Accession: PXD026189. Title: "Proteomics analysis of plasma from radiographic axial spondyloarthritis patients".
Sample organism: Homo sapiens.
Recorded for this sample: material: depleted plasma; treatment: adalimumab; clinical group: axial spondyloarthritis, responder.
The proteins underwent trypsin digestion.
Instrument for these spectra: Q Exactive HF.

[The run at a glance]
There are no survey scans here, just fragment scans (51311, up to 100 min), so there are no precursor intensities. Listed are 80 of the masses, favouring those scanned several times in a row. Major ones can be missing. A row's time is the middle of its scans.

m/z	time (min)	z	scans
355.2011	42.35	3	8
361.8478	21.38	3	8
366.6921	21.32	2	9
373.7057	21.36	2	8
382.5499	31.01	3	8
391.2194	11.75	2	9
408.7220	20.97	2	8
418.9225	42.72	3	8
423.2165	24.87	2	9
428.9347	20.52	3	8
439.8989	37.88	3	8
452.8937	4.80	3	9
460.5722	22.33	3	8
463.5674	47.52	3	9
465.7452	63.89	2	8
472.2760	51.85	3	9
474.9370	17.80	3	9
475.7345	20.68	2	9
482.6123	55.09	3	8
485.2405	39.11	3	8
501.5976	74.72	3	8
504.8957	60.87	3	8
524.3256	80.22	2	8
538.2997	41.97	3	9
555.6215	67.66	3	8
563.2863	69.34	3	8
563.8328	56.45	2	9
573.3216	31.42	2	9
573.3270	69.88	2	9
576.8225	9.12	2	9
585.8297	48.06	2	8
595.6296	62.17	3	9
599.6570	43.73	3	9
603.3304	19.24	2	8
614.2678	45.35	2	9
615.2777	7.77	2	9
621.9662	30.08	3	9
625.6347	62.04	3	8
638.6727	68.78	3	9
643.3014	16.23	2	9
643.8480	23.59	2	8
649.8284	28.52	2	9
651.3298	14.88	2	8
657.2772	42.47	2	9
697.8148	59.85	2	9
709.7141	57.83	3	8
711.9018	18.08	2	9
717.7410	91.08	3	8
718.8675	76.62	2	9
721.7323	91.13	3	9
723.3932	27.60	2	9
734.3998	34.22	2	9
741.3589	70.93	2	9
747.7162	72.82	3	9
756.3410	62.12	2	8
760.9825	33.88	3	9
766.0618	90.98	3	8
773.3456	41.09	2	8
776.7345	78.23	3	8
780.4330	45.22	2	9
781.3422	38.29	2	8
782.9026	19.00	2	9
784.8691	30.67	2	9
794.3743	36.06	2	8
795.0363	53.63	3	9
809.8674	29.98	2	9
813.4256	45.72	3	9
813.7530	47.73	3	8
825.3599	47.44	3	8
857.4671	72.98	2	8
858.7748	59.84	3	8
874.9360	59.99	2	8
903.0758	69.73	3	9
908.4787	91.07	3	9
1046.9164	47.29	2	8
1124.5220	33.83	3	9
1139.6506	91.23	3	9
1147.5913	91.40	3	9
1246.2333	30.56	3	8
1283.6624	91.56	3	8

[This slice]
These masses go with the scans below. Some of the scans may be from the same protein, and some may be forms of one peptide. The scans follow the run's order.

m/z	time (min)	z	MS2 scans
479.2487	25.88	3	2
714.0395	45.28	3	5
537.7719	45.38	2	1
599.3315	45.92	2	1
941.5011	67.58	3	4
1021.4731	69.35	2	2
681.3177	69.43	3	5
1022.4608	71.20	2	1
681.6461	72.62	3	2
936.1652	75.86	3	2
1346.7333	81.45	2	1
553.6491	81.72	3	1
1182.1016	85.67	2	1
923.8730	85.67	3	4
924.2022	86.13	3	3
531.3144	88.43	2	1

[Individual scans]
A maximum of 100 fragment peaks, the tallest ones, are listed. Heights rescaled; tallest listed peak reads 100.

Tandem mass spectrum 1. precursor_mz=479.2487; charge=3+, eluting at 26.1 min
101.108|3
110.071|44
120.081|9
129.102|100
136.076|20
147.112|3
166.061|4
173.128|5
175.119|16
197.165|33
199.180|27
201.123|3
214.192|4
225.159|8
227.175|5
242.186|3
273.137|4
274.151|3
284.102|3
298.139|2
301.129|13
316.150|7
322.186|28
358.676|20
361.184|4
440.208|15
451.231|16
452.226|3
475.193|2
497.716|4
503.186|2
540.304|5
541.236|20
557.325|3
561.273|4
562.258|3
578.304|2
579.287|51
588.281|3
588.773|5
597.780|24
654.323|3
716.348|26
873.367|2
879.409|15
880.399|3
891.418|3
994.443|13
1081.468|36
What it could be:
1) KIISDYHQQ(deam)FR (near certain)
Peak identities: {"101.108": "a1", "110.071": "Imm-H", "120.081": "Imm-F", "136.076": "Imm-Y", "173.128": "IS-28 internal", "175.119": "y1", "199.180": "II-28 internal", "201.123": "IS internal", "214.192": "a2", "225.159": "b2-17", "227.175": "II internal", "242.186": "b2", "298.139": "ISD-18 internal", "301.129": "YH internal", "316.150": "ISD internal", "322.186": "y2", "358.676": "y5^2+", "440.208": "y6^2+", "451.231": "y3", "497.716": "y7^2+", "503.186": "SDYH internal", "540.304": "b5-17", "541.236": "y8^2+", "557.325": "b5", "561.273": "y4-18", "562.258": "y4-17", "579.287": "y4", "588.773": "y9-18^2+", "597.780": "y9^2+", "654.323": "y10^2+", "716.348": "y5", "879.409": "y6", "994.443": "y7", "1081.468": "y8"}

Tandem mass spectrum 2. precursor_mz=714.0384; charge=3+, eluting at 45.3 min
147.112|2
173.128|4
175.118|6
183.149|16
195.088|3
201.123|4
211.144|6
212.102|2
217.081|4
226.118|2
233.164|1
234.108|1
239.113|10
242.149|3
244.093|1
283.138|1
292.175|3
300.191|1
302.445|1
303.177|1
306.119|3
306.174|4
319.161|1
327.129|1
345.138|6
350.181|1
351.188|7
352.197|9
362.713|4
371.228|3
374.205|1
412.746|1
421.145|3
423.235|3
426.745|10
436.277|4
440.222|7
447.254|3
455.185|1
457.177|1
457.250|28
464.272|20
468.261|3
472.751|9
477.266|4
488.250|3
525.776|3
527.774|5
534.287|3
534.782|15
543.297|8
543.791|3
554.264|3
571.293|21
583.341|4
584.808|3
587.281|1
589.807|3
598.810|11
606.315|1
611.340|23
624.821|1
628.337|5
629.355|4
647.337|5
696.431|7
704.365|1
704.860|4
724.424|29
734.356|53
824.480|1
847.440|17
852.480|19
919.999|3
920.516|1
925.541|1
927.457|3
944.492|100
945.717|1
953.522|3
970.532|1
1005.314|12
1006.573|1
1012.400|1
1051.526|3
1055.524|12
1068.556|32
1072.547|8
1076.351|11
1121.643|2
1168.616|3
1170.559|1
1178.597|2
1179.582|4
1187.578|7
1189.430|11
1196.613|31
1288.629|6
What it could be:
1) RGHLFLQTDQPIYNPGQR (near certain)
Peak identities: {"175.118": "y1", "183.149": "PI-28 internal", "195.088": "GH internal", "211.144": "PI internal", "212.102": "NP internal", "217.081": "TD internal", "226.118": "QP internal", "242.149": "LQ internal", "244.093": "DQ internal", "283.138": "PGQ internal", "303.177": "y2", "306.174": "b5^2+", "327.129": "QTD-18 internal", "345.138": "QTD internal", "351.188": "b3", "362.713": "b6^2+", "374.205": "PIY internal", "426.745": "b7^2+", "436.277": "a4", "440.222": "y4-17", "457.250": "y4", "464.272": "b4", "468.261": "b8-18^2+", "472.751": "y8^2+", "477.266": "b8^2+", "488.250": "PIYN internal", "525.776": "b9-18^2+", "534.782": "b9^2+", "554.264": "y5-17", "571.293": "y5", "583.341": "a5", "589.807": "b10-18^2+", "598.810": "b10^2+", "611.340": "b5", "647.337": "b11^2+", "696.431": "a6", "724.424": "b6", "734.356": "y6", "847.440": "y7", "852.480": "b7", "925.541": "a8", "944.492": "y8", "953.522": "b8", "1051.526": "b9-17", "1055.524": "y9-17", "1068.556": "b9", "1072.547": "y9", "1168.616": "a10", "1170.559": "y10-17", "1178.597": "b10-18", "1179.582": "b10-17", "1187.578": "y10", "1196.613": "b10", "1288.629": "y11"}

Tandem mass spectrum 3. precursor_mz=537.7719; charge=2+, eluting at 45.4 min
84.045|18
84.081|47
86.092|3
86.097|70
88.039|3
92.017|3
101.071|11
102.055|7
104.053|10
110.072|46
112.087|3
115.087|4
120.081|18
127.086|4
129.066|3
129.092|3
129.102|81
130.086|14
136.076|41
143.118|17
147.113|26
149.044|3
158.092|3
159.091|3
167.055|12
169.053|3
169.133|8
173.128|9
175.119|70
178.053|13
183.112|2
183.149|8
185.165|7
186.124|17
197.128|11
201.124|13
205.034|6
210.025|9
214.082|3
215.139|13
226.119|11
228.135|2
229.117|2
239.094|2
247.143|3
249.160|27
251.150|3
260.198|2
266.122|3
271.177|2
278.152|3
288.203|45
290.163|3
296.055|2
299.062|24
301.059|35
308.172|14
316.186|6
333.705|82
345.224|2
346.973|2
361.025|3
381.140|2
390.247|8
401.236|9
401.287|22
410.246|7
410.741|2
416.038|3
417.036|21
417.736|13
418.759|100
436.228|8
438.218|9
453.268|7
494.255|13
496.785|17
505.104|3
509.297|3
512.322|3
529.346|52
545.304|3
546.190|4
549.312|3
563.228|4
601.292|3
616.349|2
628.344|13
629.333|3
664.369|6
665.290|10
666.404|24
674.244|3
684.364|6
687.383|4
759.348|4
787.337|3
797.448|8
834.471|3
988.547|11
What it could be:
1) SC(triox)GLHQLLR (very likely)
Peak identities: {"84.045": "Imm-Q-17", "86.097": "Imm-L/I", "101.071": "Imm-Q", "110.072": "Imm-H", "112.087": "Imm-R-17", "158.092": "y1-17", "175.119": "y1", "251.150": "LH internal", "266.122": "HQ internal", "271.177": "y2-17", "288.203": "y2", "296.055": "b3", "308.172": "GLH internal", "333.705": "y5^2+", "390.247": "y6^2+", "401.287": "y3", "410.246": "y7-17^2+", "418.759": "y7^2+", "436.228": "GLHQ internal", "494.255": "y8^2+", "512.322": "y4-17", "529.346": "y4", "666.404": "y5", "759.348": "a7", "787.337": "b7"}

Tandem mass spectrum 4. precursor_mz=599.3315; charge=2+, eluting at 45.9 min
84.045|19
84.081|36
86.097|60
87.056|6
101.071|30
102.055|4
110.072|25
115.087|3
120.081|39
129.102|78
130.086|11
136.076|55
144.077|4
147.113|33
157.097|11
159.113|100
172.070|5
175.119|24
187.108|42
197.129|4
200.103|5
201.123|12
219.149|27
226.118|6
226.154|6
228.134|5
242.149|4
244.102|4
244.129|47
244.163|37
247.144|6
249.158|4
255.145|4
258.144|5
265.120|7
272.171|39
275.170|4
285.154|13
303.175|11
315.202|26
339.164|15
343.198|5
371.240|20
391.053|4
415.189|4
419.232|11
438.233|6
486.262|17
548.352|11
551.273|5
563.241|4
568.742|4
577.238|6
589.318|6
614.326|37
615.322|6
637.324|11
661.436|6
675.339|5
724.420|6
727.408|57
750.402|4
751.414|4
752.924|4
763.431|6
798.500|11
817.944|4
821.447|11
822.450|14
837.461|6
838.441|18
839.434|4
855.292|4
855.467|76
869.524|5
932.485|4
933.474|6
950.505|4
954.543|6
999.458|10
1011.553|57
What it could be:
1) SVGVQLQDVPR (near certain)
Peak identities: {"84.045": "Imm-Q-17", "86.097": "Imm-L/I", "101.071": "Imm-Q", "129.102": "VG-28 internal", "157.097": "VG internal", "159.113": "a2", "175.119": "y1", "187.108": "b2", "197.129": "VP internal", "226.118": "b3-18", "228.134": "VQ internal", "242.149": "QL internal", "244.129": "b3", "255.145": "y2-17", "272.171": "y2", "285.154": "GVQ internal", "315.202": "a4", "343.198": "b4", "371.240": "y3", "419.232": "y7-18^2+", "486.262": "y4", "614.326": "y5", "727.408": "y6", "837.461": "y7-18", "838.441": "y7-17", "855.467": "y7", "954.543": "y8", "1011.553": "y9"}

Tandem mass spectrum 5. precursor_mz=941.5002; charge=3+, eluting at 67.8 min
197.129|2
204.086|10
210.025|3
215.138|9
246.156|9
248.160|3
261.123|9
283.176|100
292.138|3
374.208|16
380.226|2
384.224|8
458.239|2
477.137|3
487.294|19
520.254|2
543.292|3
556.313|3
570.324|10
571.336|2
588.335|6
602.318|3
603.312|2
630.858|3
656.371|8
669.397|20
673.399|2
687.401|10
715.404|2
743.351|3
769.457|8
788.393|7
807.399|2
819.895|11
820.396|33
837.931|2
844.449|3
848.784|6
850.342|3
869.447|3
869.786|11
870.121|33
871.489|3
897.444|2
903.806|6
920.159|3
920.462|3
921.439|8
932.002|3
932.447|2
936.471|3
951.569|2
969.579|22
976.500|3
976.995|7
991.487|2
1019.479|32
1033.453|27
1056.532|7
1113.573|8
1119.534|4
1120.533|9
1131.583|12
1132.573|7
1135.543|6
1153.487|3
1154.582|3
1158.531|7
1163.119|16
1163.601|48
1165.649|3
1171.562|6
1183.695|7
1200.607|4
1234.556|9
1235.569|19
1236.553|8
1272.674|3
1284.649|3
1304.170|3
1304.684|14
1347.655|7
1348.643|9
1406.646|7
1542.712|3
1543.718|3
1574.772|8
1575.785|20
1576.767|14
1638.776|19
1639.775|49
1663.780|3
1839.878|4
What it could be:
1) ITPGKPYILTVPGHLDEM(ox)Q(deam)LDIQAR (near certain)
Peak identities: {"197.129": "b2-18", "215.138": "b2", "246.156": "y2", "283.176": "PGK internal", "292.138": "PGH internal", "374.208": "y3", "384.224": "TPGK internal", "487.294": "y4", "520.254": "PGHLD internal", "543.292": "PGKPY internal", "588.335": "PYILT internal", "602.318": "y5", "669.397": "b13^2+", "715.404": "y6", "743.351": "y12^2+", "788.393": "y14-64^2+", "820.396": "y14^2+", "844.449": "y7", "870.121": "y23^3+", "903.806": "y24^3+", "920.159": "prec-64^3+", "920.462": "y16^2+", "976.995": "y17^2+", "991.487": "y8", "1056.532": "y9-64", "1120.533": "y9", "1154.582": "y20-18^2+", "1163.601": "y20^2+", "1171.562": "y10-64", "1183.695": "b11", "1235.569": "y10", "1272.674": "y23-64^2+", "1284.649": "y11-64", "1304.684": "y23^2+", "1348.643": "y11", "1542.712": "y13", "1543.718": "y13 iso1", "1575.785": "y14-64", "1639.775": "y14", "1839.878": "y16"}

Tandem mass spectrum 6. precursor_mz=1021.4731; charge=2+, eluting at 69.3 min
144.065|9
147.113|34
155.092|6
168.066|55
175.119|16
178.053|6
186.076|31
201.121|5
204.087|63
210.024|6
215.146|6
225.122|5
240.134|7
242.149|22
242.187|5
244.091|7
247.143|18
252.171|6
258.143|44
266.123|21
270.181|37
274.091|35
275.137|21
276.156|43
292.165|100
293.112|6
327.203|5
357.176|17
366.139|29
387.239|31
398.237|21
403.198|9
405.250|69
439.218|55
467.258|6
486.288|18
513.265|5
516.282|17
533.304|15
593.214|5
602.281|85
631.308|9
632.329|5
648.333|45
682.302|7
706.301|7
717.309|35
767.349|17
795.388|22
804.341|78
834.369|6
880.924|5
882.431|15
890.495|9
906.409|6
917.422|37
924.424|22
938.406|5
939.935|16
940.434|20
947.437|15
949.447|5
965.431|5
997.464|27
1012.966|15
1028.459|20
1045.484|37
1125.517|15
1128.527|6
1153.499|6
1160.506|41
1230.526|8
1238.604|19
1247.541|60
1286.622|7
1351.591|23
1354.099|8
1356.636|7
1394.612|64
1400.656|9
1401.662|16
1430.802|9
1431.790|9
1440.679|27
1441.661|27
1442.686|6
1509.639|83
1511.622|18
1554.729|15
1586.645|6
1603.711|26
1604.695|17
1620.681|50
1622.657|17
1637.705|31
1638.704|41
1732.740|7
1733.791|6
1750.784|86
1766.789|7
What it could be:
1) YKLQDFSDQLSDYYEK (near certain)
Peak identities: {"147.113": "y1", "201.121": "LS internal", "242.149": "LQ internal", "242.187": "KL internal", "244.091": "QD internal", "258.143": "y2-18", "275.137": "b2-17", "276.156": "y2", "292.165": "b2", "293.112": "YE internal", "357.176": "LQD internal", "387.239": "b3-18", "405.250": "b3", "439.218": "y3", "516.282": "b4-17", "533.304": "b4", "602.281": "y4", "631.308": "b5-17", "648.333": "b5", "717.309": "y5", "804.341": "y6", "882.431": "b7", "917.422": "y7", "939.935": "y15^2+", "940.434": "y15^2+ iso1", "997.464": "b8", "1012.966": "prec-17^2+", "1028.459": "y8-17", "1045.484": "y8", "1125.517": "b9", "1160.506": "y9", "1230.526": "y10-17", "1238.604": "b10", "1247.541": "y10", "1394.612": "y11", "1440.679": "b12", "1509.639": "y12", "1603.711": "b13", "1620.681": "y13-17", "1637.705": "y13", "1638.704": "y13 iso1", "1750.784": "y14", "1766.789": "b14"}

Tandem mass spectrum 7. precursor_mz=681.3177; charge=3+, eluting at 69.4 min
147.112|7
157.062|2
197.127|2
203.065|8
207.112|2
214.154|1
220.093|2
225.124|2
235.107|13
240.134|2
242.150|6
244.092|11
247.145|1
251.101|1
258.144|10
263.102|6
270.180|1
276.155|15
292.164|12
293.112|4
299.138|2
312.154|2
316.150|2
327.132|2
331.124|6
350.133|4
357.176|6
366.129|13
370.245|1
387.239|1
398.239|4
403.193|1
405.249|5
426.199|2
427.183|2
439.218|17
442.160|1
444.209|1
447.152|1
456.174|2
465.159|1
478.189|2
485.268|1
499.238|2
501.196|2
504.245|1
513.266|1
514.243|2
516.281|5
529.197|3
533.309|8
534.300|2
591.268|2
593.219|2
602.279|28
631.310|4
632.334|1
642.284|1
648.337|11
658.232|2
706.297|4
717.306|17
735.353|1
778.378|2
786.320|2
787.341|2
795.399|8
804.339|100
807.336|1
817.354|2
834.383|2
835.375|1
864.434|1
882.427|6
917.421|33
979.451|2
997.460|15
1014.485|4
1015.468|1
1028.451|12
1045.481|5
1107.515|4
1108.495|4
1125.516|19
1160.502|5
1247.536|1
The same neutral mass as scan 6, in a different charge state and at about the same time. Shared peaks include scan 6's y3, y4, y5, y6, y7, y8, y9 and y10.
What it could be:
1) YKLQDFSDQLSDYYEK (near certain)
Peak identities: {"147.112": "y1", "203.065": "SD internal", "207.112": "FS-28 internal", "214.154": "LQ-28 internal", "235.107": "FS internal", "242.150": "LQ internal", "244.092": "QD internal", "258.144": "y2-18", "263.102": "DF internal", "276.155": "y2", "292.164": "b2", "293.112": "YE internal", "299.138": "YY-28 internal", "316.150": "LSD internal", "327.132": "YY internal", "331.124": "SDQ internal", "350.133": "DFS internal", "357.176": "LQD internal", "366.129": "SDY internal", "370.245": "KLQ internal", "387.239": "b3-18", "405.249": "b3", "439.218": "y3", "442.160": "DYY internal", "444.209": "SDQL internal", "456.174": "YYE internal", "465.159": "DFSD internal", "478.189": "QDFS internal", "485.268": "KLQD internal", "499.238": "b8^2+", "504.245": "LQDF internal", "514.243": "y8-18^2+", "516.281": "b4-17", "533.309": "b4", "602.279": "y4", "631.310": "b5-17", "648.337": "b5", "717.306": "y5", "778.378": "b6-17", "786.320": "y6-18", "795.399": "b6", "804.339": "y6", "882.427": "b7", "917.421": "y7", "979.451": "b8-18", "997.460": "b8", "1028.451": "y8-17", "1045.481": "y8", "1107.515": "b9-18", "1108.495": "b9-17", "1125.516": "b9", "1160.502": "y9", "1247.536": "y10"}

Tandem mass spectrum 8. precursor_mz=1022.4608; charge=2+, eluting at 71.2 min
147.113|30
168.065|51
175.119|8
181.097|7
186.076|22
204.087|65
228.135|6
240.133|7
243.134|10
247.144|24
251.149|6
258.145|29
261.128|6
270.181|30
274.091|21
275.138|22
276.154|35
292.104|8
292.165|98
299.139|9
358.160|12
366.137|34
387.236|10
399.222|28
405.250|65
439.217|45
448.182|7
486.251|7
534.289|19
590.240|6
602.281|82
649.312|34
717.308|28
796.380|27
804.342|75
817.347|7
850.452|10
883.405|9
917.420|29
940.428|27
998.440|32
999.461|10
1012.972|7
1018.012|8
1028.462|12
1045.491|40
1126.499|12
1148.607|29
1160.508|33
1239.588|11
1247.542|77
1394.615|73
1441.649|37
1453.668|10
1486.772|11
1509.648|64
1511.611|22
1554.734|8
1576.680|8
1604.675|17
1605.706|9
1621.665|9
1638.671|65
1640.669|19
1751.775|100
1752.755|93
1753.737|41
What it could be:
1) YKLQ(deam)DFSDQLSDYYEK isolated at M+1 (very likely)
Peak identities: {"147.113": "y1", "243.134": "LQ(deam) internal", "258.145": "y2-18", "275.138": "b2-17", "276.154": "y2", "292.165": "b2", "358.160": "LQ(deam)D internal", "387.236": "b3-18", "405.250": "b3", "439.217": "y3", "486.251": "KLQ(deam)D internal", "534.289": "b4", "602.281": "y4", "649.312": "b5", "717.308": "y5", "796.380": "b6", "804.342": "y6", "883.405": "b7", "917.420": "y7", "940.428": "y15^2+", "998.440": "b8", "1012.972": "prec-18^2+", "1028.462": "y8-17", "1045.491": "y8", "1126.499": "b9", "1160.508": "y9", "1239.588": "b10", "1247.542": "y10", "1394.615": "y11", "1441.649": "b12", "1509.648": "y12", "1621.665": "y13-17", "1638.671": "y13", "1751.775": "y14"}

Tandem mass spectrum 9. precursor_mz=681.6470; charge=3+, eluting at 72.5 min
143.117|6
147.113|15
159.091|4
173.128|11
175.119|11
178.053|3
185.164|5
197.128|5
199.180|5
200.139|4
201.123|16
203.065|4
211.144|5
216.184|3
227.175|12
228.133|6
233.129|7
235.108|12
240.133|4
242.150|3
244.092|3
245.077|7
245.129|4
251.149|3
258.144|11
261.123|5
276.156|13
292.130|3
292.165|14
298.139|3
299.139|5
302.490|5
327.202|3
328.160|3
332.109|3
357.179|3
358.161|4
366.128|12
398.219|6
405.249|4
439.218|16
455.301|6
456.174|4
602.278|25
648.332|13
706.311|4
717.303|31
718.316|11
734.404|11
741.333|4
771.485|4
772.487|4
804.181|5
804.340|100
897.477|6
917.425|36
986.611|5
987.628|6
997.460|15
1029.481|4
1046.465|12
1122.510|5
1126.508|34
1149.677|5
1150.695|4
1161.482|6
Against scan 6, the neutral mass is about 0.99 Da heavier. Recurring here: that scan's b8, y1, y2, y3, y4, y5, y6 and y7. Moved by the same mass: scan 6's b9 to 1126.508, y8 to 1046.465, y9 to 1161.482.
What it could be:
1) YKLQDFSDQ(deam)LSDYYEK (near certain)
Peak identities: {"147.113": "y1", "173.128": "LS-28 internal", "201.123": "LS internal", "203.065": "SD internal", "235.108": "FS internal", "242.150": "LQ internal", "244.092": "QD internal", "245.077": "DQ(deam) internal", "258.144": "y2-18", "276.156": "y2", "292.165": "b2", "332.109": "SDQ(deam) internal", "357.179": "LQD internal", "358.161": "DQ(deam)L internal", "366.128": "SDY internal", "405.249": "b3", "439.218": "y3", "456.174": "YYE internal", "602.278": "y4", "648.332": "b5", "717.303": "y5", "804.340": "y6", "917.425": "y7", "997.460": "b8", "1046.465": "y8", "1126.508": "b9", "1161.482": "y9"}

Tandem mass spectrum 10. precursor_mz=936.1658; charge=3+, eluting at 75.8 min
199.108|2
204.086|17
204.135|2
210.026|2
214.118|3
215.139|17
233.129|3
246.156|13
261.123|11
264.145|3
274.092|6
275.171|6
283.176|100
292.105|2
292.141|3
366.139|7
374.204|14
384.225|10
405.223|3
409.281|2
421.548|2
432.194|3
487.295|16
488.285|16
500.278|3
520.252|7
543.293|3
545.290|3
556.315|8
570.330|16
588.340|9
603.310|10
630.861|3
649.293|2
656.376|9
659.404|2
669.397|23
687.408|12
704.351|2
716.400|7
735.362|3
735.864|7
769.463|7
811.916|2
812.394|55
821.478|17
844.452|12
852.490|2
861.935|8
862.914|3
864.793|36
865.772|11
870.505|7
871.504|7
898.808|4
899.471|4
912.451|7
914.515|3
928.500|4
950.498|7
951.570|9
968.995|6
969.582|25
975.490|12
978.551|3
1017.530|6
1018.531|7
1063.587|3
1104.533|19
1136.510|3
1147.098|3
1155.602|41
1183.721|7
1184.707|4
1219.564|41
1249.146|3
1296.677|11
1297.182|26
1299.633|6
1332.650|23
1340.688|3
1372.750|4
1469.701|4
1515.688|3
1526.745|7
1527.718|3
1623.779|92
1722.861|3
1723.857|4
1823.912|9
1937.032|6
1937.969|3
Compared with scan 5, the neutral mass is about 16.00 Da lighter. Recurring here: that scan's b2, b11, b13^2+, y2 and y7. Moved by the same mass, divided by the ion's charge: scan 5's y8 to 975.490, y9 to 1104.533, y10 to 1219.564, y11 to 1332.650, y12^2+ to 735.362.
What it could be:
1) ITPGKPYILTVPGHLDEMQLDIQ(deam)AR (near certain)
Peak identities: {"199.108": "TP internal", "215.139": "b2", "233.129": "PY-28 internal", "246.156": "y2", "261.123": "PY internal", "283.176": "PGK internal", "292.141": "PGH internal", "384.225": "TPGK internal", "405.223": "PGHL internal", "487.295": "PYIL internal", "488.285": "y4", "520.252": "PGHLD internal", "543.293": "PGKPY internal", "588.340": "PYILT internal", "603.310": "y5", "649.293": "PGHLDE internal", "656.376": "PGKPYI internal", "669.397": "b13^2+", "687.408": "PYILTV internal", "716.400": "y6", "735.362": "y12^2+", "812.394": "y14^2+", "844.452": "y7", "852.490": "b8-18", "861.935": "y15^2+", "864.793": "y23^3+", "870.505": "b8", "871.504": "b8 iso1", "912.451": "y16^2+", "968.995": "y17^2+", "975.490": "y8", "1104.533": "y9", "1147.098": "y20-17^2+", "1155.602": "y20^2+", "1183.721": "b11", "1219.564": "y10", "1296.677": "y23^2+", "1297.182": "y23^2+ iso1", "1332.650": "y11", "1469.701": "y12", "1526.745": "y13", "1623.779": "y14", "1722.861": "y15", "1723.857": "y15 iso1", "1823.912": "y16"}

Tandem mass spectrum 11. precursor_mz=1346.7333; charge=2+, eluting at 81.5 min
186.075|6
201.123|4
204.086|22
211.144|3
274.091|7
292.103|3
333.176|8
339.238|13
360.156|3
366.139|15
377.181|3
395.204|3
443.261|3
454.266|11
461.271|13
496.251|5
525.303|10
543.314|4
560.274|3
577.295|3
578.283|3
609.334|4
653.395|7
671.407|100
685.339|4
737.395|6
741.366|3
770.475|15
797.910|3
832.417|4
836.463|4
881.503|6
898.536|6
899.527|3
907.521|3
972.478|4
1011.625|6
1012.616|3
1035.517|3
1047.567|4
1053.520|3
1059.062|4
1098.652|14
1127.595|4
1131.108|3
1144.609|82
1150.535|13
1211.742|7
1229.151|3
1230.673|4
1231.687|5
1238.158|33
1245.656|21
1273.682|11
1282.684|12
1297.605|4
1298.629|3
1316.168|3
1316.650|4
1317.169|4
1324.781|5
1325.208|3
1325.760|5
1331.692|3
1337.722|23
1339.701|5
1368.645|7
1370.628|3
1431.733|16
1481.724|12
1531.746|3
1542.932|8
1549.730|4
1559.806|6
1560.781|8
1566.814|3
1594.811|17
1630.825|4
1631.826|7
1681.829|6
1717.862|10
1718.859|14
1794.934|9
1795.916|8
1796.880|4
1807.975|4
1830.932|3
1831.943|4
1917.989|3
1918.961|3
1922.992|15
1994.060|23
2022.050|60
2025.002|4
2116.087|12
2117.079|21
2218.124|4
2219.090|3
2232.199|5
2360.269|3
What it could be:
1) VDFTLSSERDFALLSLQVPLKDAK (near certain)
Peak identities: {"201.123": "y2-17", "211.144": "PL internal", "333.176": "y3", "339.238": "PLK internal", "443.261": "y4-18", "454.266": "PLKD internal", "461.271": "y4", "525.303": "PLKDA internal", "653.395": "y6-18", "671.407": "y6", "741.366": "b13^2+", "770.475": "y7", "797.910": "b14^2+", "832.417": "b15-18^2+", "881.503": "y8-17", "898.536": "y8", "907.521": "y16^2+", "1011.625": "y9", "1035.517": "b9", "1098.652": "y10", "1150.535": "b10", "1211.742": "y11", "1229.151": "b22-18^2+", "1230.673": "y22-18^2+", "1238.158": "b22^2+", "1273.682": "b23^2+", "1297.605": "b11", "1337.722": "prec-18^2+", "1368.645": "b12", "1481.724": "b13", "1542.932": "y14", "1566.814": "a14", "1594.811": "b14", "1681.829": "b15", "1794.934": "b16", "1922.992": "b17", "1994.060": "a18", "2022.050": "b18", "2232.199": "b20", "2360.269": "b21"}
Further peaks fit a co-eluting peptide: FTQVTPTSLSAQWTPPNVQLTGYR, charge 2, m/z 1346.69; its peaks: b3 377.181, y3 395.204, y4 496.251, b5 577.295, y5 609.334, y6 737.395, y7 836.463, y10 1144.609, y11 1245.656, y12 1431.733, y13 1559.806, y14 1630.825, y15 1717.862, y17 1917.989, y19 2116.087

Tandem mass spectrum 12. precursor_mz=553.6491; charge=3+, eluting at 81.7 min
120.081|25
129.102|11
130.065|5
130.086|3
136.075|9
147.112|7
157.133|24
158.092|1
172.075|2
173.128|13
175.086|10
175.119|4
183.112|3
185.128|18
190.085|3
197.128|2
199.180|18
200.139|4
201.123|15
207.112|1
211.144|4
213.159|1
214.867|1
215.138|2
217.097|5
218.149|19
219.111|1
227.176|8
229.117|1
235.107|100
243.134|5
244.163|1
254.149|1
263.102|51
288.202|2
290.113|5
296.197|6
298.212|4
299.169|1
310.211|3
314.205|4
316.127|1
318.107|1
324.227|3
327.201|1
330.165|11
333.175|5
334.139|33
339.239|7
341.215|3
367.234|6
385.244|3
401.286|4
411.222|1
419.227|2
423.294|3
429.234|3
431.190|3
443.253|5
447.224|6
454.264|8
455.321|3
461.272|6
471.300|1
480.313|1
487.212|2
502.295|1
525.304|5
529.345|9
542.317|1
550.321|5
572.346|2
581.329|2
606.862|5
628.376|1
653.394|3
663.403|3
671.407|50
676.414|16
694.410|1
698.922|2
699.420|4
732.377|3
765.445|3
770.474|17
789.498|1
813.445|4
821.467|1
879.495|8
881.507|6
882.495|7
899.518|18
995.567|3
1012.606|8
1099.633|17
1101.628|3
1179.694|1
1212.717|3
Relative to scan 11, the neutral mass is about 1033.53 Da lighter. The peaks in common include that scan's y3, y4, y6 and y7.
What it could be:
1) DFALLSLQ(deam)VPLKDAK (near certain)
Peak identities: {"120.081": "Imm-F", "129.102": "y1-18", "130.086": "y1-17", "147.112": "y1", "157.133": "AL-28 internal", "185.128": "AL internal", "197.128": "VP internal", "199.180": "LL-28 internal", "200.139": "y2-18", "201.123": "y2-17", "211.144": "PL internal", "215.138": "LQ(deam)-28 internal", "218.149": "y2", "219.111": "FA internal", "227.176": "LL internal", "229.117": "Q(deam)V internal", "235.107": "a2", "243.134": "LQ(deam) internal", "263.102": "b2", "296.197": "LLS-18 internal", "298.212": "ALL internal", "310.211": "VPL internal", "314.205": "LLS internal", "316.127": "b3-18", "327.201": "y6-18^2+", "330.165": "SLQ(deam) internal", "333.175": "y3", "334.139": "b3", "339.239": "PLK internal", "385.244": "ALLS internal", "419.227": "a4", "429.234": "SLQ(deam)V internal", "443.253": "LSLQ(deam) internal", "447.224": "b4", "454.264": "PLKD internal", "461.272": "y4", "525.304": "PLKDA internal", "550.321": "y10^2+", "606.862": "y11^2+", "653.394": "y6-18", "663.403": "y12^2+", "671.407": "y6", "698.922": "y13^2+", "699.420": "y13^2+ iso1", "770.474": "y7", "881.507": "y8-18", "882.495": "y8-17", "899.518": "y8", "995.567": "y9-17", "1012.606": "y9", "1099.633": "y10", "1212.717": "y11"}

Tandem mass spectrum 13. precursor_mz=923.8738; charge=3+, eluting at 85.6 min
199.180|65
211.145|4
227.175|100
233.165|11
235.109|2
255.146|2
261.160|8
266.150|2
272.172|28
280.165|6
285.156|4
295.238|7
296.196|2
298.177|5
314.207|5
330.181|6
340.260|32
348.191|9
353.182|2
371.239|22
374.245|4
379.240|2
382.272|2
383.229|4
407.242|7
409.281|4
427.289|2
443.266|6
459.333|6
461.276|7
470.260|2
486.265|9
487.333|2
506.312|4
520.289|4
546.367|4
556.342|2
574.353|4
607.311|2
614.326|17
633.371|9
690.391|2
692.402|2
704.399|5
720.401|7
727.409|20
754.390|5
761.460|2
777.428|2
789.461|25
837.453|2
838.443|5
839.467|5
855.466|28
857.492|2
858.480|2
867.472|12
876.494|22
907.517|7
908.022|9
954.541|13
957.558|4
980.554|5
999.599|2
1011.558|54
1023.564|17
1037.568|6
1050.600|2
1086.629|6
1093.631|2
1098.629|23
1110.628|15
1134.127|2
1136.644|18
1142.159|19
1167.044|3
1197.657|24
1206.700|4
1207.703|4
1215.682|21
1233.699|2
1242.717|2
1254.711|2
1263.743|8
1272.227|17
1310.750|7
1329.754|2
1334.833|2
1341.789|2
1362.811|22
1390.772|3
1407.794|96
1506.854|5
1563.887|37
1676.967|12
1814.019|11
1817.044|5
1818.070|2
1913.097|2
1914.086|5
Compared with scan 4, this peptide measures about 1571.95 Da heavier. Shared peaks include that scan's y2, y3, y4, y5, y6, y7, y8 and y9.
What it could be:
1) LLLFSPSVVHLGVPLSVGVQLQDVPR (near certain)
Peak identities: {"199.180": "a2", "211.145": "PL internal", "227.175": "b2", "233.165": "LF-28 internal", "235.109": "FS internal", "255.146": "y2-17", "261.160": "LF internal", "272.172": "y2", "280.165": "PLS-18 internal", "285.156": "GVQ internal", "298.177": "PLS internal", "330.181": "LFS-18 internal", "340.260": "b3", "348.191": "LFS internal", "371.239": "y3", "374.245": "LLF internal", "383.229": "PSVV internal", "407.242": "VHLG internal", "459.333": "a4", "461.276": "LLFS internal", "486.265": "y4", "487.333": "b4", "520.289": "PSVVH internal", "546.367": "a5", "556.342": "b5-18", "574.353": "b5", "614.326": "y5", "633.371": "PSVVHL internal", "704.399": "y13^2+", "727.409": "y6", "837.453": "y7-18", "838.443": "y7-17", "855.466": "y7", "907.517": "y17^2+", "908.022": "y17^2+ iso1", "954.541": "y8", "1011.558": "y9", "1093.631": "b10", "1098.629": "y21^2+", "1110.628": "y10", "1197.657": "y11", "1215.682": "y23^2+", "1263.743": "b12", "1272.227": "y24^2+", "1310.750": "y12", "1362.811": "b13", "1390.772": "y13-17", "1407.794": "y13", "1506.854": "y14", "1563.887": "y15", "1676.967": "y16", "1814.019": "y17", "1913.097": "y18"}

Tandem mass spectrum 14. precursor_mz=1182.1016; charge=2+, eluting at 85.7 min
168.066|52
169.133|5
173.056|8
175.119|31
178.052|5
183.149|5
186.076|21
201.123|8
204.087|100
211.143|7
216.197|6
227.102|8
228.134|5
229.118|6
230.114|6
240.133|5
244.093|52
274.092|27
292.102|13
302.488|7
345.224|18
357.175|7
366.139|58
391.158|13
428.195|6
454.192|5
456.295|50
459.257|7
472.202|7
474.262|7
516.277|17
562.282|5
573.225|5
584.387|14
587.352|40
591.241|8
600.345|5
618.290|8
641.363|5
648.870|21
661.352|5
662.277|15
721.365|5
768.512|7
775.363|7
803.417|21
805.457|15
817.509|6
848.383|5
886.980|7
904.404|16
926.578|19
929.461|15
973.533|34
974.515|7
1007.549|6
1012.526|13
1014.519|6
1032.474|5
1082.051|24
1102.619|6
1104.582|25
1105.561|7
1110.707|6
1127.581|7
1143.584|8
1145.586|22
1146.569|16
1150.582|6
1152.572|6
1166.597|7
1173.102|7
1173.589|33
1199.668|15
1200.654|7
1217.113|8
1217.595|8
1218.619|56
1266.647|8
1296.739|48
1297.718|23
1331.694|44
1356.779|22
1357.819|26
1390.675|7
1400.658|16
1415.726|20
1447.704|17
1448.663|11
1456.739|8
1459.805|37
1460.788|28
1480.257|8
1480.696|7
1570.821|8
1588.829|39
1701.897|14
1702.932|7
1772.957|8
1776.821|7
What it could be:
1) AEFQDALEKLNMGITDLQ(deam)GLR (near certain)
Peak identities: {"175.119": "y1", "345.224": "y3", "391.158": "FQD internal", "474.262": "y4", "573.225": "b5-18", "587.352": "y5", "591.241": "b5", "662.277": "b6", "775.363": "b7", "803.417": "y7", "886.980": "y16^2+", "904.404": "b8", "973.533": "y9", "1082.051": "y19^2+", "1104.582": "y10", "1127.581": "b10-18", "1145.586": "b10", "1146.569": "y20^2+", "1173.102": "prec-18^2+", "1173.589": "prec-17^2+", "1218.619": "y11", "1331.694": "y12", "1390.675": "b12", "1447.704": "b13", "1459.805": "y13", "1570.821": "y14-18", "1588.829": "y14", "1701.897": "y15", "1772.957": "y16", "1776.821": "b16"}

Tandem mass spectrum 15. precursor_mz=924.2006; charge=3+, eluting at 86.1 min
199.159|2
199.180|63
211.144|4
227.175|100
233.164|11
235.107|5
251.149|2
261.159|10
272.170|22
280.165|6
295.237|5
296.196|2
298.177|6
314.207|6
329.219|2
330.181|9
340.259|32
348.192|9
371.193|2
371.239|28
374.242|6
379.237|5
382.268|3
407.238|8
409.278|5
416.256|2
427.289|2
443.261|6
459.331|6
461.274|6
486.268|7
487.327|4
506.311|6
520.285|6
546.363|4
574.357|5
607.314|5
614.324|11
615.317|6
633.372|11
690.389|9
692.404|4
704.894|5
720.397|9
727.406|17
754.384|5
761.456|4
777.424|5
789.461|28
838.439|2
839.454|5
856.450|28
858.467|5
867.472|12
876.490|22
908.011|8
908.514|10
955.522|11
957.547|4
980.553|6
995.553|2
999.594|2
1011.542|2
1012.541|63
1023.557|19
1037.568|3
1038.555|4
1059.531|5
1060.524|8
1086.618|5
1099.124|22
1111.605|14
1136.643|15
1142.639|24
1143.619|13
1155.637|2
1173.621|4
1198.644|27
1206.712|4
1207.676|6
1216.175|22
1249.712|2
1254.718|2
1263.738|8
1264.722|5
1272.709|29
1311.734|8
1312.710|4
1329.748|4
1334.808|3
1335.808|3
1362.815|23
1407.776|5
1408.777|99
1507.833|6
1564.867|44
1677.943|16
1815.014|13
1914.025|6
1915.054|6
Against scan 13, this peptide measures about 0.98 Da heavier. Recurring here: scan 13's b5, b12, b13, y2, y3, y4, y5 and y6. Shifted by that mass: scan 13's y7 to 856.450, y8 to 955.522, y9 to 1012.541, y10 to 1111.605, y11 to 1198.644.
What it could be:
1) LLLFSPSVVHLGVPLSVGVQ(deam)LQDVPR (near certain)
Peak identities: {"199.180": "a2", "211.144": "PL internal", "227.175": "b2", "233.164": "LF-28 internal", "235.107": "FS internal", "251.149": "HL internal", "261.159": "LF internal", "272.170": "y2", "280.165": "PLS-18 internal", "298.177": "PLS internal", "330.181": "LFS-18 internal", "340.259": "b3", "348.192": "LFS internal", "371.193": "Q(deam)LQ internal", "371.239": "y3", "374.242": "LLF internal", "407.238": "VHLG internal", "459.331": "a4", "461.274": "LLFS internal", "486.268": "y4", "487.327": "b4", "520.285": "PSVVH internal", "546.363": "a5", "574.357": "b5", "614.324": "y5", "633.372": "PSVVHL internal", "704.894": "y13^2+", "727.406": "y6", "838.439": "y7-18", "856.450": "y7", "908.011": "y17^2+", "908.514": "y17^2+ iso1", "955.522": "y8", "957.547": "y18^2+", "1012.541": "y9", "1099.124": "y21^2+", "1111.605": "y10", "1142.639": "y22^2+", "1198.644": "y11", "1206.712": "b11", "1207.676": "y23-17^2+", "1216.175": "y23^2+", "1263.738": "b12", "1272.709": "y24^2+", "1311.734": "y12", "1334.808": "a13", "1335.808": "a13 iso1", "1362.815": "b13", "1408.777": "y13", "1507.833": "y14", "1564.867": "y15", "1677.943": "y16", "1815.014": "y17"}

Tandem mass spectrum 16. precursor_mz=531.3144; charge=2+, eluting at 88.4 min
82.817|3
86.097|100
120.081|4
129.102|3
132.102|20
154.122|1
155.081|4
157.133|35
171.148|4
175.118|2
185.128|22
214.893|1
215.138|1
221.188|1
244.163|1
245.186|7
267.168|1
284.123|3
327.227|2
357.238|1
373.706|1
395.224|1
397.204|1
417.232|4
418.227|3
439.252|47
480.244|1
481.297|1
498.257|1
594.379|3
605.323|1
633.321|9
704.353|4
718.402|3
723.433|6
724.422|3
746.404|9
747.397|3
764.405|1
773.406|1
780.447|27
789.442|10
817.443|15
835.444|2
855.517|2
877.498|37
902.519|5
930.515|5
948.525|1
What it could be: unknown

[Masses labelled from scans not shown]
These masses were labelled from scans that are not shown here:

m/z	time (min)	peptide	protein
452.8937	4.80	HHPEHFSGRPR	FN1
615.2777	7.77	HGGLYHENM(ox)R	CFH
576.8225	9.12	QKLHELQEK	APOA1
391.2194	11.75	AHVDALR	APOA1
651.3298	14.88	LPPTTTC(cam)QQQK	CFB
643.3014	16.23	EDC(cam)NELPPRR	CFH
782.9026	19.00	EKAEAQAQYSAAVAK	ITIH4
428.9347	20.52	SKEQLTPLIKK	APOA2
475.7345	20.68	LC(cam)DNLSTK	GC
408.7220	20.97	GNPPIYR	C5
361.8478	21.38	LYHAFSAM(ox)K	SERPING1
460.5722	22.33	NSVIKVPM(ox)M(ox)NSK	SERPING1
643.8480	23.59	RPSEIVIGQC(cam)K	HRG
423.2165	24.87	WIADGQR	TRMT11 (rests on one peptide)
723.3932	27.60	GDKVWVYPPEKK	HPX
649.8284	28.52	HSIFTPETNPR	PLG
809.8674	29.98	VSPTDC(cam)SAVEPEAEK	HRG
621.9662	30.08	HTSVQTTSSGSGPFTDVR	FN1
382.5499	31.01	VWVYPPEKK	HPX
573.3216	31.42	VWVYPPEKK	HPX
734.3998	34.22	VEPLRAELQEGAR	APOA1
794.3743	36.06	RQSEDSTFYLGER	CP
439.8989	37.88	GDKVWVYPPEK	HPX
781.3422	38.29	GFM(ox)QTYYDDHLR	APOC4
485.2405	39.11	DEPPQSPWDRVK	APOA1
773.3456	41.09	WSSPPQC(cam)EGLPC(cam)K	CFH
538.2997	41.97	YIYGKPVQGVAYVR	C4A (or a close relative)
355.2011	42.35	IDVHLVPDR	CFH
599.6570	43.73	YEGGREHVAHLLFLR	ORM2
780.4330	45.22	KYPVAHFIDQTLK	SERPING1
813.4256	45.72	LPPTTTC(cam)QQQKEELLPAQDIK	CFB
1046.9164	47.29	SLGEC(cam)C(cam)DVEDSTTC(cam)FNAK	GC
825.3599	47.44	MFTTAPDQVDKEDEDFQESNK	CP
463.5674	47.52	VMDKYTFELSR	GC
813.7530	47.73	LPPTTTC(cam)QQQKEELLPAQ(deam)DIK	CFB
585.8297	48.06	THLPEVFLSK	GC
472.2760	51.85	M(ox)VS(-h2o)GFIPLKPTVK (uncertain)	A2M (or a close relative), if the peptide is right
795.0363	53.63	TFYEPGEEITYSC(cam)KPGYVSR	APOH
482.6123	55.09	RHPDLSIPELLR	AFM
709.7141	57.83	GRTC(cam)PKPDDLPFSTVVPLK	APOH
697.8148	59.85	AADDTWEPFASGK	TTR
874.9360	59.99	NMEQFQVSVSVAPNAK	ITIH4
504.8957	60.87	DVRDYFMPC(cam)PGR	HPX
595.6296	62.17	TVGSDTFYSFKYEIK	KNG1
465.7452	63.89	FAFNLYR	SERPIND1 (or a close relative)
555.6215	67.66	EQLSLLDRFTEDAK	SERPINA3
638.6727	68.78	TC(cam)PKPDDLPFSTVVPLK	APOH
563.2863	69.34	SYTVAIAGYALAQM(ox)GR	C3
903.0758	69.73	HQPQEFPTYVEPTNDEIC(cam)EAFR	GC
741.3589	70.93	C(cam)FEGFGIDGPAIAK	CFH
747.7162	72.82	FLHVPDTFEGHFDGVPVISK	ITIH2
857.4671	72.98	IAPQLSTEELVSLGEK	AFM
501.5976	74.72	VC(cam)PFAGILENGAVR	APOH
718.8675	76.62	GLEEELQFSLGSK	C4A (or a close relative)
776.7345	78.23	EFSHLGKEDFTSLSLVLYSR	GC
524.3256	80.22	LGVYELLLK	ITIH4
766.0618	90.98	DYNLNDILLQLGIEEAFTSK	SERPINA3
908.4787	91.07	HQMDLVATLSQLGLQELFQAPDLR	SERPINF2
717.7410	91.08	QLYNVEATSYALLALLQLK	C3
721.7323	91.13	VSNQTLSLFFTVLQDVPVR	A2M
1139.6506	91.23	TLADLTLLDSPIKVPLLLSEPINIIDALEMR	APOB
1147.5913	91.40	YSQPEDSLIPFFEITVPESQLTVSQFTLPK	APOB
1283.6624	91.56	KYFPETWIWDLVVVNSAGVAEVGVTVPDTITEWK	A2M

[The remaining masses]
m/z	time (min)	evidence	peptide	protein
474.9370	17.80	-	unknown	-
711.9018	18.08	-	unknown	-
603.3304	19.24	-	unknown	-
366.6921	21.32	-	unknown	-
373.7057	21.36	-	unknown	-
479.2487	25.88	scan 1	KIISDYHQQ(deam)FR	APOB
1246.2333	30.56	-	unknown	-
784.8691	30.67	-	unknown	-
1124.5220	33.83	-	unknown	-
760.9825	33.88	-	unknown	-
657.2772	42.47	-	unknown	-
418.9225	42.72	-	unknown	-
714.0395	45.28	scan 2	RGHLFLQTDQPIYNPGQR	C4A (or a close relative)
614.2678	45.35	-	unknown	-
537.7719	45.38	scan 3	SC(triox)GLHQLLR	C4A (or a close relative)
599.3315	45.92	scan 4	SVGVQLQDVPR	C4A (or a close relative)
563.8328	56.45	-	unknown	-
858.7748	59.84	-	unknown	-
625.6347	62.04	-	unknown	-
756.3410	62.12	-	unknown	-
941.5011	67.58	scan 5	ITPGKPYILTVPGHLDEM(ox)Q(deam)LDIQAR	C4A (or a close relative)
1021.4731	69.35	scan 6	YKLQDFSDQLSDYYEK	APOB
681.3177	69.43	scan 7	YKLQDFSDQLSDYYEK	APOB
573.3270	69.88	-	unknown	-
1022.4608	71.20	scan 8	YKLQ(deam)DFSDQLSDYYEK isolated at M+1	APOB
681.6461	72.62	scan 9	YKLQDFSDQ(deam)LSDYYEK	APOB
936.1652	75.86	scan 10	ITPGKPYILTVPGHLDEMQLDIQ(deam)AR	C4A (or a close relative)
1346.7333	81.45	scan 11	VDFTLSSERDFALLSLQVPLKDAK	C4A (or a close relative)
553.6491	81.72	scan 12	DFALLSLQ(deam)VPLKDAK	C4A (or a close relative)
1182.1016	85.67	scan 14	AEFQDALEKLNMGITDLQ(deam)GLR	C4A (or a close relative)
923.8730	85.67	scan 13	LLLFSPSVVHLGVPLSVGVQLQDVPR	C4A (or a close relative)
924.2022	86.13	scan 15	LLLFSPSVVHLGVPLSVGVQ(deam)LQDVPR	C4A (or a close relative)
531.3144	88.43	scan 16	unknown	-

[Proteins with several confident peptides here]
- Scans 1, 6, 7, 8 and 9: 2 peptides of Apolipoprotein B-100 (APOB, P04114). These scans cover residues 4486-4512 of its 4563 residues.
- Scans 2, 3, 4, 5, 10, 11, 12, 13, 14 and 15: 8 peptides of Complement C4-A (C4A, P0C0L4). These scans cover residues 23-48, 72-104, 138-155, 245-269 and 317-337 of its 1744 residues. Each could also come from a close relative.